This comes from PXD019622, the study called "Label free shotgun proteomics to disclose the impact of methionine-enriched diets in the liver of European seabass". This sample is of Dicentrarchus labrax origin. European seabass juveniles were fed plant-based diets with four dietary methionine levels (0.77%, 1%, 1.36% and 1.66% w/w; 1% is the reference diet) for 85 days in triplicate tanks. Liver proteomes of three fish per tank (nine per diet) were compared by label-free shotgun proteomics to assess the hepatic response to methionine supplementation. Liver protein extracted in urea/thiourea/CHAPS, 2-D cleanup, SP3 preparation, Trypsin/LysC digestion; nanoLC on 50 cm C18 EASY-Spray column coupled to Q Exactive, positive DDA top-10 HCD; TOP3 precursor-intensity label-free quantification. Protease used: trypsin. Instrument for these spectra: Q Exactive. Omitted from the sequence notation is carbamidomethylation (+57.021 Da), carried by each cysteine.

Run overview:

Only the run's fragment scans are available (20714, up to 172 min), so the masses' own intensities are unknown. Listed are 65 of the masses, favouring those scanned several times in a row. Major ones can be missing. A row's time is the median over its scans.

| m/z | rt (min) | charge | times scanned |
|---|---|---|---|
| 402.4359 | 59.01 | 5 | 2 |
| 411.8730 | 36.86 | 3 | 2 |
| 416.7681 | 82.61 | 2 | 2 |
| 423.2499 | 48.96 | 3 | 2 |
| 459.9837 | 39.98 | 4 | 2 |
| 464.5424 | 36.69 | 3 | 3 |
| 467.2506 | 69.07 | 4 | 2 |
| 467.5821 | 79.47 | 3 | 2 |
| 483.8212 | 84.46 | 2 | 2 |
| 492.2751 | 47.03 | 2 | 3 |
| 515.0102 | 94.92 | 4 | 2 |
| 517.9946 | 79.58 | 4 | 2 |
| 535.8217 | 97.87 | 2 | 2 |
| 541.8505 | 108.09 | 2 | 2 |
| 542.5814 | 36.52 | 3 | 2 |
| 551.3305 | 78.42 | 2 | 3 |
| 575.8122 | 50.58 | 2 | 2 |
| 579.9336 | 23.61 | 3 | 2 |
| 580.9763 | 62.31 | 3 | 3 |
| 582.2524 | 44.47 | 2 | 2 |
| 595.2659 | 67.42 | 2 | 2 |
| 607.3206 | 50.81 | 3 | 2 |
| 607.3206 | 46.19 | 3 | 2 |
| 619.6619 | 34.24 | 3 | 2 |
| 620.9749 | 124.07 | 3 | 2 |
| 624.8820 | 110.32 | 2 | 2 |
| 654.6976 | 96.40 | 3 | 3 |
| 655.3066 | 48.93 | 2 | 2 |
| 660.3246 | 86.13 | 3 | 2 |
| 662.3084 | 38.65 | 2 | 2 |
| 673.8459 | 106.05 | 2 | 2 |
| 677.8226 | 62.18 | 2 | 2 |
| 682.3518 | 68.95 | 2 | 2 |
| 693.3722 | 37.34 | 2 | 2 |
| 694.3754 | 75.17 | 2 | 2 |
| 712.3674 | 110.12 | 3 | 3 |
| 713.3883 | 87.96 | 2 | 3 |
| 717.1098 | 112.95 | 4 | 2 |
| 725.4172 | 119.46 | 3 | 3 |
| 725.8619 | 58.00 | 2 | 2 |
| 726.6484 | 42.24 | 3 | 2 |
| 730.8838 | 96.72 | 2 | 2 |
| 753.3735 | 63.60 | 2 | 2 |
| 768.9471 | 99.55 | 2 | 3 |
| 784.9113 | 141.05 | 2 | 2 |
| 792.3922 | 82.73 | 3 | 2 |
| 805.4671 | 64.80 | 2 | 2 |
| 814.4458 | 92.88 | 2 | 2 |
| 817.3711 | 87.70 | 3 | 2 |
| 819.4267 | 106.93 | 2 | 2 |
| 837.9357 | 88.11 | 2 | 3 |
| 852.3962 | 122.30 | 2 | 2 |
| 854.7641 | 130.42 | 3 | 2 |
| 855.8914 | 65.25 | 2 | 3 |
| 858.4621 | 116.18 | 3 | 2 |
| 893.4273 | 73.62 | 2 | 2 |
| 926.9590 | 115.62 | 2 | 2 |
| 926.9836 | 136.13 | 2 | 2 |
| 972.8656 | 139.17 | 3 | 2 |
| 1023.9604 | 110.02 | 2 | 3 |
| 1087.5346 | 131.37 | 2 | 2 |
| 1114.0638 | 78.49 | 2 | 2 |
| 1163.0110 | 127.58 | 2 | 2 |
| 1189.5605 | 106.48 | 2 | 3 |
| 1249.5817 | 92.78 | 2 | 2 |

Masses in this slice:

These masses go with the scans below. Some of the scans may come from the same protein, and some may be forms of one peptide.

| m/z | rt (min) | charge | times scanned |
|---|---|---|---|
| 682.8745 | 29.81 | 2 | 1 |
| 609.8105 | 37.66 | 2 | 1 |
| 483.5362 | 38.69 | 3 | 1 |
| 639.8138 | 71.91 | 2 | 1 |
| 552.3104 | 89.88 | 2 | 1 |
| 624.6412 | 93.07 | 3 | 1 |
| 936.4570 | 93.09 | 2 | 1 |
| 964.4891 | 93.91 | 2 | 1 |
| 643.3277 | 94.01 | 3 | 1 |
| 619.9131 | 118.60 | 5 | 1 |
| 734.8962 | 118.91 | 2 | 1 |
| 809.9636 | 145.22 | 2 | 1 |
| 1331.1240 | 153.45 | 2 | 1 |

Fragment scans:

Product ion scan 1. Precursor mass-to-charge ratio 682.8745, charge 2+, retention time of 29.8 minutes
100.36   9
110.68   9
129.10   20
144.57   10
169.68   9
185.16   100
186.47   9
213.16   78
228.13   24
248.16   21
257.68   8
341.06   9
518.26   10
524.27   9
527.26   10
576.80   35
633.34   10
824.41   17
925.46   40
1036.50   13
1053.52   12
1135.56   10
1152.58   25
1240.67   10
Call: VIVQTGDKFETK (prob. 99%)
Protein: Cellular retinoic acid-binding protein 1 (RBP2, A0A8P4K162)
Peak assignments: 129.10 -> y1-H2O, 185.16 -> a2, 213.16 -> b2, 228.13 -> VQ internal, 248.16 -> y2, 518.26 -> y9-H2O²⁺, 524.27 -> y4, 527.26 -> y9²⁺, 576.80 -> y10²⁺, 633.34 -> y11²⁺, 824.41 -> y7, 925.46 -> y8, 1036.50 -> y9-NH3, 1053.52 -> y9, 1135.56 -> y10-NH3, 1152.58 -> y10

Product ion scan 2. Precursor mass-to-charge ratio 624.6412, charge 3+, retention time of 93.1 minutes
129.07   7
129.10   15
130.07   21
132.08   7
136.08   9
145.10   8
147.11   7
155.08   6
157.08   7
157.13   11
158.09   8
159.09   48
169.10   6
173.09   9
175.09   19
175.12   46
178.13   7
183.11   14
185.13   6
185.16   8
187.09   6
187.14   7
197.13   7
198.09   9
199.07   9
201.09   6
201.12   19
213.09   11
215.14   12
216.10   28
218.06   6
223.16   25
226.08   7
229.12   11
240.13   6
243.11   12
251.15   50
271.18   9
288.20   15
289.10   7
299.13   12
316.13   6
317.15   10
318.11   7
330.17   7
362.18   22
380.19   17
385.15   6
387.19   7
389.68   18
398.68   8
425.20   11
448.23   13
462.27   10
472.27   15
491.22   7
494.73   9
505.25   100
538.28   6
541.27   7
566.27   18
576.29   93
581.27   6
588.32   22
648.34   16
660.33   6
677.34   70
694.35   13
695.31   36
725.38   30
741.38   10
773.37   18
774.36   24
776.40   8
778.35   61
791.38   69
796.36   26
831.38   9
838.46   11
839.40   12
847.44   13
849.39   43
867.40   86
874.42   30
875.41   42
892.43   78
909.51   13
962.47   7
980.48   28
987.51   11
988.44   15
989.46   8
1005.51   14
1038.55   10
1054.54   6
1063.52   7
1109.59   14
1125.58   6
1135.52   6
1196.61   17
Call: HLEWETAITNTAGCLR (prob. 80%); alternatively HLEWETALTNTAGCLR (prob. 20%)
Protein: Catenin (cadherin-associated protein), delta 1 (A0A8C4H626)
Peak assignments, assuming the first: 129.07 -> AG internal, 145.10 -> TA-CO internal, 155.08 -> TA-H2O internal, 157.13 -> AI-CO internal, 158.09 -> y1-NH3, 159.09 -> immonium W, 173.09 -> TA internal, 175.12 -> y1, 185.13 -> AI internal, 187.14 -> IT-CO internal, 197.13 -> IT-H2O internal, 198.09 -> TN-H2O internal, 215.14 -> IT internal, 216.10 -> TN internal, 218.06 -> GC internal, 223.16 -> a2, 251.15 -> b2, 271.18 -> y2-NH3, 288.20 -> y2, 289.10 -> AGC internal, 299.13 -> TNT-H2O internal, 316.13 -> EW internal, 317.15 -> TNT internal, 330.17 -> y6-H2O²⁺, 362.18 -> b3-H2O, 380.19 -> b3, 387.19 -> y7-H2O²⁺, 389.68 -> b6-H2O²⁺, 398.68 -> b6²⁺, 425.20 -> b7-H2O²⁺, 448.23 -> y3, 505.25 -> y4, 538.28 -> a4, 541.27 -> b9²⁺, 566.27 -> b4, 576.29 -> y5, 677.34 -> y6, 695.31 -> b5, 773.37 -> y7-H2O, 774.36 -> y7-NH3, 778.35 -> b6-H2O, 791.38 -> y7, 796.36 -> b6, 839.40 -> a7, 867.40 -> b7, 874.42 -> y8-H2O, 875.41 -> y8-NH3, 892.43 -> y8, 962.47 -> b8-H2O, 980.48 -> b8, 987.51 -> y9-H2O, 1005.51 -> y9, 1063.52 -> b9-H2O

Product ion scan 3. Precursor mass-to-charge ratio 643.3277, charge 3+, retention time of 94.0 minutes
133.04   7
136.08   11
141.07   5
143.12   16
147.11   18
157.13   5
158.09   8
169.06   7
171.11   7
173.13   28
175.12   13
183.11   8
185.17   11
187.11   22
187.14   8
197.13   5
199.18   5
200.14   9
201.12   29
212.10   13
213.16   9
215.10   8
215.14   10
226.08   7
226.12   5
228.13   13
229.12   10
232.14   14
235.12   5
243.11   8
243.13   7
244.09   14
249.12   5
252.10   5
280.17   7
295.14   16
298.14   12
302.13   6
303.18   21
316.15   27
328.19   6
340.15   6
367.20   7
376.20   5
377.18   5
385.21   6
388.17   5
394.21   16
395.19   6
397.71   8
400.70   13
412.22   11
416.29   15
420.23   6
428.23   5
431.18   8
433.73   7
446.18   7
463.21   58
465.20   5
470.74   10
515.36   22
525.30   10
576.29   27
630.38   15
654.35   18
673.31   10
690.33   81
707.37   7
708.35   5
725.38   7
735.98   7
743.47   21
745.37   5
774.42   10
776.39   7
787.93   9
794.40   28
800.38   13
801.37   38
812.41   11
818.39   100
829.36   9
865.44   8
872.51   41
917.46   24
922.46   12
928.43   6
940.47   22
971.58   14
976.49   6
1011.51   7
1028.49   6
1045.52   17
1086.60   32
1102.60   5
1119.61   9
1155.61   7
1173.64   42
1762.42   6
Call: NPTVLEASAGAVQNLCAGR (prob. 99%)
Protein: Catenin (cadherin-associated protein), delta 1 (A0A8C4H626)
Peak assignments: 133.04 -> immonium C(cam), 143.12 -> AV-CO internal, 158.09 -> y1-NH3, 171.11 -> AV internal, 173.13 -> TV-CO internal, 175.12 -> y1, 183.11 -> TV-H2O internal, 185.17 -> VL-CO internal, 200.14 -> VQ-CO internal, 201.12 -> TV internal, 212.10 -> b2, 213.16 -> VL internal, 215.14 -> LE-CO internal, 228.13 -> VQ internal, 232.14 -> y2, 243.11 -> QN internal, 243.13 -> LE internal, 295.14 -> b3-H2O, 303.18 -> y3, 388.17 -> NLC internal, 394.21 -> b4-H2O, 395.19 -> b4-NH3, 412.22 -> b4, 446.18 -> y4-NH3, 463.21 -> y4, 525.30 -> b5, 576.29 -> y5, 654.35 -> b6, 673.31 -> y6-NH3, 690.33 -> y6, 707.37 -> b7-H2O, 725.38 -> b7, 794.40 -> b8-H2O, 801.37 -> y7-NH3, 812.41 -> b8, 818.39 -> y7, 865.44 -> b9-H2O, 917.46 -> y8, 922.46 -> b10-H2O, 940.47 -> b10, 1011.51 -> b11, 1028.49 -> y10-NH3, 1045.52 -> y10

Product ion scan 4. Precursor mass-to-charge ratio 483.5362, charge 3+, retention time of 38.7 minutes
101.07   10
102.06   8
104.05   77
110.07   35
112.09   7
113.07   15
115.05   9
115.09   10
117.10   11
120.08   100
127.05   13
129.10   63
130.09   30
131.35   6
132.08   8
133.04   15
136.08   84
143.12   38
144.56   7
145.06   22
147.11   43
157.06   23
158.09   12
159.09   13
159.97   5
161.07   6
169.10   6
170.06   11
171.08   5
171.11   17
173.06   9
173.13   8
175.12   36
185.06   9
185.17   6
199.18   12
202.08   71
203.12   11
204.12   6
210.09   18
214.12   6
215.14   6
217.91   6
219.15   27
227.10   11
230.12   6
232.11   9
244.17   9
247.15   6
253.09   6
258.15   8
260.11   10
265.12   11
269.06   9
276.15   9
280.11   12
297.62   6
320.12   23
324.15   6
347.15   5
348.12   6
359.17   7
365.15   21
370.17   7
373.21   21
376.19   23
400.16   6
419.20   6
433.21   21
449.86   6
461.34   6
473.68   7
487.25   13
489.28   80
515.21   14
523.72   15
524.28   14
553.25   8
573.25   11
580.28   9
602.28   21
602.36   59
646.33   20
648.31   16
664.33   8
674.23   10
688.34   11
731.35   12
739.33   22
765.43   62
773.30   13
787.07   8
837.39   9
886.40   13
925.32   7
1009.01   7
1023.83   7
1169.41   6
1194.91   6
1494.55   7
Call: DGMVCFHDNPEK (prob. 99%)
Protein: COP9 signalosome complex subunit 3 (cops3, A0A8P4K8U9)
Peak assignments: 102.06 -> immonium E, 104.05 -> immonium M, 110.07 -> immonium H, 120.08 -> immonium F, 129.10 -> y1-H2O, 130.09 -> y1-NH3, 133.04 -> immonium C(cam), 145.06 -> a2, 147.11 -> y1, 173.06 -> b2, 258.15 -> y2-H2O, 276.15 -> y2, 370.17 -> y6²⁺, 373.21 -> y3, 400.16 -> FHD internal, 487.25 -> y4, 515.21 -> y8-NH3²⁺, 523.72 -> y8²⁺, 573.25 -> y9²⁺, 602.28 -> y5, 739.33 -> y6, 886.40 -> y7
Likely interfering peptide: SNYLLNSR/2 at m/z 483.75, with 175.12 -> y1, 202.08 -> b2, 365.15 -> b3, 376.19 -> y3, 489.28 -> y4, 602.36 -> y5, 765.43 -> y6

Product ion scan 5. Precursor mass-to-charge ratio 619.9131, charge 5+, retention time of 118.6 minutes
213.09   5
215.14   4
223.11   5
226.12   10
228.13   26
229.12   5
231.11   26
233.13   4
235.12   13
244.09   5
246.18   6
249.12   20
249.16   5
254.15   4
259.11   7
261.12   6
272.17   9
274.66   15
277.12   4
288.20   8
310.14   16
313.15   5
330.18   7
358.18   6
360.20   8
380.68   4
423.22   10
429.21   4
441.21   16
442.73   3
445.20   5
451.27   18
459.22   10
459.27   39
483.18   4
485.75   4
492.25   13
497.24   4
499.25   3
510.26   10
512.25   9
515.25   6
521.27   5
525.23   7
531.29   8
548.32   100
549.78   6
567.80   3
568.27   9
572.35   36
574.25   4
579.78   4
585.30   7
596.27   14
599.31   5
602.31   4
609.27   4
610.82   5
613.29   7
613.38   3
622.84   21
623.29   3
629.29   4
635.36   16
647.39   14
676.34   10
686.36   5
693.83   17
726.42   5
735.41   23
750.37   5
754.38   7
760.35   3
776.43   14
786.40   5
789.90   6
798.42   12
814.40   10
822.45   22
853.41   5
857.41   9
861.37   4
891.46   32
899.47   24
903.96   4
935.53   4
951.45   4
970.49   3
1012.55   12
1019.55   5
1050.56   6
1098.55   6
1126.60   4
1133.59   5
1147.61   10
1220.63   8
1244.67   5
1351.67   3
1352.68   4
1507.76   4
Call: EFVTAPHWAHLDIAGVMSNKDEVPYLR (prob. 99%)
Protein: Cytosol aminopeptidase (lap3, A0A8P4GE50)
Peak assignments: 249.12 -> a2, 259.11 -> b2-H2O, 274.66 -> y4²⁺, 277.12 -> b2, 288.20 -> y2, 330.18 -> SNK internal, 358.18 -> b3-H2O, 445.20 -> SNKD internal, 451.27 -> y3, 459.22 -> b4-H2O, 531.29 -> y4-NH3, 548.32 -> y4, 579.78 -> b10-H2O²⁺, 602.31 -> y10-NH3²⁺, 610.82 -> y10²⁺, 629.29 -> PHWAH internal, 647.39 -> y5, 676.34 -> y11²⁺, 686.36 -> y18³⁺, 693.83 -> b12-H2O²⁺, 750.37 -> b13-H2O²⁺, 754.38 -> y13²⁺, 776.43 -> y6, 789.90 -> y14²⁺, 814.40 -> b15-H2O²⁺, 891.46 -> y7, 903.96 -> y16²⁺, 1019.55 -> y8, 1133.59 -> y9, 1220.63 -> y10, 1351.67 -> y11, 1352.68 -> y11 iso1, 1507.76 -> y13
Likely interfering peptide: LNITYPMLFK/2 at m/z 620.34, with 228.13 -> b2, 635.36 -> y5, 798.42 -> y6, 899.47 -> y7, 1012.55 -> y8, 1126.60 -> y9

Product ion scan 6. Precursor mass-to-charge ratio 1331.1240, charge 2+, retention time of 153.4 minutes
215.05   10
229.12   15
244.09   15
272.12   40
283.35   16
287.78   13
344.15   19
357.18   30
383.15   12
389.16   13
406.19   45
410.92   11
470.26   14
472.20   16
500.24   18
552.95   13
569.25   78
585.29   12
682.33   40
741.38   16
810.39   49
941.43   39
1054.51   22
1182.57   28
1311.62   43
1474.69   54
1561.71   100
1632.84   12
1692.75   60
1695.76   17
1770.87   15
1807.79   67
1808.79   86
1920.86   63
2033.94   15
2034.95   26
Call: GVDLDQLLDMSYEQLMQLYCAR (prob. 99%)
Protein: 40S ribosomal protein S15 (A0A8C4DMJ4)
Peak assignments: 229.12 -> DL internal, 244.09 -> DQ internal, 272.12 -> b3, 344.15 -> DLD internal, 357.18 -> LDQ internal, 389.16 -> y3-NH3, 406.19 -> y3, 470.26 -> LDQL internal, 472.20 -> DLDQ internal, 500.24 -> b5, 569.25 -> y4, 682.33 -> y5, 741.38 -> b7, 810.39 -> y6, 941.43 -> y7, 1054.51 -> y8, 1182.57 -> y9, 1311.62 -> y10, 1474.69 -> y11, 1561.71 -> y12, 1692.75 -> y13, 1807.79 -> y14, 1808.79 -> y14 iso1, 1920.86 -> y15, 2033.94 -> y16, 2034.95 -> y16 iso1

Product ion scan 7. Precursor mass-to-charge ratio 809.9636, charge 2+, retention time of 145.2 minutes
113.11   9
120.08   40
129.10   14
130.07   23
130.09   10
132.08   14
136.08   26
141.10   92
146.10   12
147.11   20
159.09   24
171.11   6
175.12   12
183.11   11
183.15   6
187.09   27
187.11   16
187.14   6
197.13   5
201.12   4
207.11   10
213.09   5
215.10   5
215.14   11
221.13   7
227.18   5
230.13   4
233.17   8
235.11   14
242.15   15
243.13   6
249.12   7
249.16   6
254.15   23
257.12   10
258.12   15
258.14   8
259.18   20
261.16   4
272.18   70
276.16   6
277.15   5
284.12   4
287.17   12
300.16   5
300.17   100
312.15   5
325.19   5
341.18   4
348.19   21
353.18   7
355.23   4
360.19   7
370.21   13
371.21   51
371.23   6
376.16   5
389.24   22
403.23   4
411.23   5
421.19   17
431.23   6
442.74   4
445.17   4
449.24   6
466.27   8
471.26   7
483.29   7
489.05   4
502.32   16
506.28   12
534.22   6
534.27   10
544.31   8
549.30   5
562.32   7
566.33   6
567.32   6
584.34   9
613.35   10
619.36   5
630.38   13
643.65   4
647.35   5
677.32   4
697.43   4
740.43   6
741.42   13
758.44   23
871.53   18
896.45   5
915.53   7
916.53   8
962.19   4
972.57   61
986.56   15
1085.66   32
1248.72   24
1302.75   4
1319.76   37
Call: LWAYLTIQQLLEK (prob. 99%)
Protein: Inter-alpha-trypsin inhibitor heavy chain H3 (ITIH3, E6ZFW4)
Peak assignments: 129.10 -> y1-H2O, 130.09 -> y1-NH3, 136.08 -> immonium Y, 147.11 -> y1, 159.09 -> immonium W, 187.14 -> LT-CO internal, 197.13 -> LT-H2O internal, 207.11 -> AY-CO internal, 215.14 -> LT internal, 227.18 -> LL internal, 230.13 -> WA-CO internal, 235.11 -> AY internal, 242.15 -> IQ internal, 243.13 -> LE internal, 249.16 -> YL-CO internal, 257.12 -> QQ internal, 258.12 -> WA internal, 258.14 -> y2-H2O, 272.18 -> a2, 276.16 -> y2, 277.15 -> YL internal, 300.17 -> b2, 348.19 -> AYL internal, 355.23 -> QLL internal, 370.21 -> IQQ internal, 371.21 -> b3, 371.23 -> y3-H2O, 389.24 -> y3, 421.19 -> WAY internal, 449.24 -> AYLT internal, 471.26 -> TIQQ internal, 483.29 -> IQQL internal, 502.32 -> y4, 506.28 -> a4, 534.27 -> b4, 613.35 -> y5-NH3, 619.36 -> a5, 630.38 -> y5, 647.35 -> b5, 740.43 -> y6-H2O, 741.42 -> y6-NH3, 758.44 -> y6, 871.53 -> y7, 972.57 -> y8, 1085.66 -> y9, 1248.72 -> y10, 1319.76 -> y11

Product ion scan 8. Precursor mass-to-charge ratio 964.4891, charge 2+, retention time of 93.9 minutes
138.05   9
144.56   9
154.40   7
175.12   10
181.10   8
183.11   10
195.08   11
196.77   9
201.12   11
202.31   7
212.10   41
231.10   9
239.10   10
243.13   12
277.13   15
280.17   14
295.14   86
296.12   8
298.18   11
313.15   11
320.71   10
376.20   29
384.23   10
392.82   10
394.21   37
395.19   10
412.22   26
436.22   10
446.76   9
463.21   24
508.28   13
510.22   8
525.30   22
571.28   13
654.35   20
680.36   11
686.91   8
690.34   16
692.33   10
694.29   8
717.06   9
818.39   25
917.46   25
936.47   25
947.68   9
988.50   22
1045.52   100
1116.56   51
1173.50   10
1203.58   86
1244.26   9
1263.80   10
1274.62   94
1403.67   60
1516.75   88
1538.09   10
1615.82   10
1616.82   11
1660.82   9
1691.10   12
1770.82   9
The same neutral mass as scan 3, at another charge and at about the same time. Recurring here: that scan's b5, b6, y1, y4, y6, y7, y8 and y10.
Call: NPTVLEASAGAVQNLCAGR (prob. 99%)
Protein: Catenin (cadherin-associated protein), delta 1 (A0A8C4H626)
Peak assignments: 175.12 -> y1, 183.11 -> TV-H2O internal, 195.08 -> b2-NH3, 201.12 -> TV internal, 212.10 -> b2, 243.13 -> LE internal, 280.17 -> PTV-H2O internal, 295.14 -> b3-H2O, 296.12 -> b3-NH3, 298.18 -> PTV internal, 313.15 -> b3, 384.23 -> a4, 394.21 -> b4-H2O, 395.19 -> b4-NH3, 412.22 -> b4, 463.21 -> y4, 508.28 -> b5-NH3, 525.30 -> b5, 654.35 -> b6, 690.34 -> y6, 818.39 -> y7, 917.46 -> y8, 988.50 -> y9, 1045.52 -> y10, 1116.56 -> y11, 1203.58 -> y12, 1274.62 -> y13, 1403.67 -> y14, 1516.75 -> y15, 1615.82 -> y16, 1616.82 -> y16 iso1

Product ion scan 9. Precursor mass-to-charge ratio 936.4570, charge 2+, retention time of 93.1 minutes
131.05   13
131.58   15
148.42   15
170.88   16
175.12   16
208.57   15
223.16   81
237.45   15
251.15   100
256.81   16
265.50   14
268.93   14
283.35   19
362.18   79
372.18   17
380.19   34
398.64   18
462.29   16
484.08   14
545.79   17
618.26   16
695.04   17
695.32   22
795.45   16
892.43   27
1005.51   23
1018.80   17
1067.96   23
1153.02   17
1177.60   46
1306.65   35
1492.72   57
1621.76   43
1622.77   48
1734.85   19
Call: HLEWETAITNTAGCLR (prob. 80%); alternatively HLEWETALTNTAGCLR (prob. 20%)
Protein: Catenin (cadherin-associated protein), delta 1 (A0A8C4H626)
Peak assignments, assuming the first: 175.12 -> y1, 223.16 -> a2, 251.15 -> b2, 362.18 -> b3-H2O, 380.19 -> b3, 695.32 -> b5, 892.43 -> y8, 1005.51 -> y9, 1177.60 -> y11, 1306.65 -> y12, 1492.72 -> y13, 1621.76 -> y14, 1622.77 -> y14 iso1, 1734.85 -> y15

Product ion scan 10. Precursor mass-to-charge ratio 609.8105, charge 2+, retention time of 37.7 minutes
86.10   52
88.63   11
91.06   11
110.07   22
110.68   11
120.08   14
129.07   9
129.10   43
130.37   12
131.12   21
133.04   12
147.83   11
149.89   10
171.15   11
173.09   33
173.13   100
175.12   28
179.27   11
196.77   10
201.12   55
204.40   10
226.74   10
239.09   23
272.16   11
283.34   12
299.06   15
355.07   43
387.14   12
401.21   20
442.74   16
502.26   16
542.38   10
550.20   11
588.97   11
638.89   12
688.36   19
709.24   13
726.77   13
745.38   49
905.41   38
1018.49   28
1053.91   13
Call: TVLCGSVTPER (prob. 99%)
Protein: Transcription elongation factor (tcea1, A0A8P4KAL5)
Peak assignments: 86.10 -> immonium L/I, 133.04 -> immonium C(cam), 173.13 -> a2, 175.12 -> y1, 201.12 -> b2, 401.21 -> y3, 502.26 -> y4, 688.36 -> y6, 745.38 -> y7, 905.41 -> y8, 1018.49 -> y9

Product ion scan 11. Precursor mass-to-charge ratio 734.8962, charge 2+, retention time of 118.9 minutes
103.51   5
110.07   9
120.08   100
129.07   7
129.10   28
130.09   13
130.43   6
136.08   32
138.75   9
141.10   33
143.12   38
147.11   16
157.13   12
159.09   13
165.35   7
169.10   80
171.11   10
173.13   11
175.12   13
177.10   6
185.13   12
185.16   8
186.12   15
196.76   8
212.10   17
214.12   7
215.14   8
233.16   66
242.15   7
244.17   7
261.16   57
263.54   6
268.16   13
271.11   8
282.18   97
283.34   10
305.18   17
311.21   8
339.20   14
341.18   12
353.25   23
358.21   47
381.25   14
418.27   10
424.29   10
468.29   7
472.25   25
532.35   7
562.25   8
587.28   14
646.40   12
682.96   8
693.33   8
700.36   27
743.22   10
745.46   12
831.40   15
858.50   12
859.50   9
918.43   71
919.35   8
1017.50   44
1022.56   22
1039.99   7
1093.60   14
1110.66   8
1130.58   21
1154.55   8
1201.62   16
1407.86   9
Call: GIPALVSMLDNPNK (prob. 99%)
Protein: Catenin (cadherin-associated protein), delta 1 (A0A8C4H626)
Peak assignments: 129.10 -> y1-H2O, 130.09 -> y1-NH3, 143.12 -> a2, 147.11 -> y1, 171.11 -> b2, 268.16 -> b3, 282.18 -> IPA internal, 311.21 -> a4, 339.20 -> b4, 341.18 -> y3-NH3, 358.21 -> y3, 381.25 -> PALV internal, 472.25 -> y4, 587.28 -> y5, 700.36 -> y6, 831.40 -> y7, 918.43 -> y8, 1017.50 -> y9, 1130.58 -> y10, 1201.62 -> y11

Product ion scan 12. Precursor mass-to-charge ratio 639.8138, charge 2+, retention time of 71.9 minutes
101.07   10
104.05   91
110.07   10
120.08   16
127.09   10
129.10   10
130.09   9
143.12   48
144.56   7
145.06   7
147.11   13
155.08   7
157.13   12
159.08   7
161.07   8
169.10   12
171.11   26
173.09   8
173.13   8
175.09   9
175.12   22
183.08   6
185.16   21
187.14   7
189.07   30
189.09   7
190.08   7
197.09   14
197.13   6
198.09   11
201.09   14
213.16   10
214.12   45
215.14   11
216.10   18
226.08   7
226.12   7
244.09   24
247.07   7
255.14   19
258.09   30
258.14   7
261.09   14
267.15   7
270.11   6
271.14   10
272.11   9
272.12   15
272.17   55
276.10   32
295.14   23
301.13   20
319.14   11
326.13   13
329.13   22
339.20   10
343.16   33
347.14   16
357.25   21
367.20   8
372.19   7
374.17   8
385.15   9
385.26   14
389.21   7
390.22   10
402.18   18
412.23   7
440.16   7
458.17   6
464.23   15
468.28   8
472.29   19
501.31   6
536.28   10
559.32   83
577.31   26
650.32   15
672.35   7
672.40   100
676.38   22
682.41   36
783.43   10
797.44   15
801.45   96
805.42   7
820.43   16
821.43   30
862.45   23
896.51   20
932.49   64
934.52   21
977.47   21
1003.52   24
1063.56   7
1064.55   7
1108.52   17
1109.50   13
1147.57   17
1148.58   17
Call: MGSAMELSSIPR (prob. 99%)
Protein: Catenin (cadherin-associated protein), delta 1 (A0A8C4H626)
Peak assignments: 104.05 -> immonium M, 145.06 -> GS internal, 159.08 -> SA internal, 161.07 -> a2, 175.12 -> y1, 189.07 -> b2, 198.09 -> GSA-H2O internal, 216.10 -> GSA internal, 255.14 -> y2-NH3, 258.09 -> b3-H2O, 261.09 -> ME internal, 272.17 -> y2, 276.10 -> b3, 319.14 -> a4, 329.13 -> b4-H2O, 347.14 -> b4, 374.17 -> MEL internal, 385.26 -> y3, 472.29 -> y4, 559.32 -> y5, 672.40 -> y6, 783.43 -> y7-H2O, 801.45 -> y7, 932.49 -> y8, 1003.52 -> y9, 1147.57 -> y11, 1148.58 -> y11 iso1

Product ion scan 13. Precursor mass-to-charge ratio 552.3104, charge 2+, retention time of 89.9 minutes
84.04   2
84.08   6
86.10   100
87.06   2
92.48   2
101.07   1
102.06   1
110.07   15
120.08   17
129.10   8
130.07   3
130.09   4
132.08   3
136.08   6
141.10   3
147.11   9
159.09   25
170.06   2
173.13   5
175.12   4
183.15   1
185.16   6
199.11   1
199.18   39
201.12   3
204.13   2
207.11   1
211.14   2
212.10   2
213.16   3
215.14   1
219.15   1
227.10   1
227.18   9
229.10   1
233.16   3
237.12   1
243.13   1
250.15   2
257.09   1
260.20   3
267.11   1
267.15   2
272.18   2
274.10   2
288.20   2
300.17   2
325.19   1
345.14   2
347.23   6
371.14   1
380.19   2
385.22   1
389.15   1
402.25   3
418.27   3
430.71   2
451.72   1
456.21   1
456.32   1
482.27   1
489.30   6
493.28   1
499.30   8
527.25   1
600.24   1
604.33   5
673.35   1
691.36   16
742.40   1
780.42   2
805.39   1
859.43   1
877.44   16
Call: LLWSDAASLK (prob. 80%); alternatively LLWSDAASIK (prob. 20%)
Protein: Inter-alpha-trypsin inhibitor heavy chain H3 (ITIH3, E6ZFW4)
Peak assignments, assuming the first: 84.08 -> immonium K-NH3, 86.10 -> immonium L/I, 129.10 -> y1-H2O, 130.09 -> y1-NH3, 147.11 -> y1, 159.09 -> immonium W, 173.13 -> SL-CO internal, 199.18 -> a2, 201.12 -> SL internal, 227.18 -> b2, 260.20 -> y2, 272.18 -> LW-CO internal, 274.10 -> SDA internal, 300.17 -> LW internal, 345.14 -> SDAA internal, 347.23 -> y3, 371.14 -> WSD-H2O internal, 389.15 -> WSD internal, 418.27 -> y4, 430.71 -> y8-NH3²⁺, 482.27 -> b4-H2O, 489.30 -> y5, 604.33 -> y6, 673.35 -> y7-H2O, 691.36 -> y7, 859.43 -> y8-H2O, 877.44 -> y8

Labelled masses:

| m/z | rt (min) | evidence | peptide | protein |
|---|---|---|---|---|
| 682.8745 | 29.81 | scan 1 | VIVQTGDKFETK | RBP2 |
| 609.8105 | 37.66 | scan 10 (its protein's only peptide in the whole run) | TVLCGSVTPER | tcea1 (rests on one peptide) |
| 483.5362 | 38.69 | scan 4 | DGMVCFHDNPEK | cops3 |
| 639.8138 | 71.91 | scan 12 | MGSAMELSSIPR | Catenin (cadherin-associated protein), delta 1 (A0A8C4H626) |
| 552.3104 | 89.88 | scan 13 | LLWSDAASLK (I or L uncertain) | ITIH3 |
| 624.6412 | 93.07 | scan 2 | HLEWETAITNTAGCLR (I or L uncertain) | Catenin (cadherin-associated protein), delta 1 (A0A8C4H626) |
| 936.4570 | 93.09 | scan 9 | HLEWETAITNTAGCLR (I or L uncertain) | Catenin (cadherin-associated protein), delta 1 (A0A8C4H626) |
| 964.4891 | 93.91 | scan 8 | NPTVLEASAGAVQNLCAGR | Catenin (cadherin-associated protein), delta 1 (A0A8C4H626) |
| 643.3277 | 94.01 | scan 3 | NPTVLEASAGAVQNLCAGR | Catenin (cadherin-associated protein), delta 1 (A0A8C4H626) |
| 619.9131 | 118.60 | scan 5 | EFVTAPHWAHLDIAGVMSNKDEVPYLR | lap3 |
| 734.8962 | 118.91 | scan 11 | GIPALVSMLDNPNK | Catenin (cadherin-associated protein), delta 1 (A0A8C4H626) |
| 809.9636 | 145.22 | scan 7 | LWAYLTIQQLLEK | ITIH3 |
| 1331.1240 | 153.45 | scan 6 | GVDLDQLLDMSYEQLMQLYCAR | 40S ribosomal protein S15 (A0A8C4DMJ4) |

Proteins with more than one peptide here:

- Scans 2, 3, 8, 9, 11 and 12: 4 peptides of Catenin (cadherin-associated protein), delta 1 (A0A8C4H626). These scans cover residues 244-255, 399-412, 516-531 and 673-691 of its 934 residues.
- Scans 7 and 13: 2 peptides of Inter-alpha-trypsin inhibitor heavy chain H3 (ITIH3, E6ZFW4). These scans cover residues 494-506 and 684-693 of its 836 residues.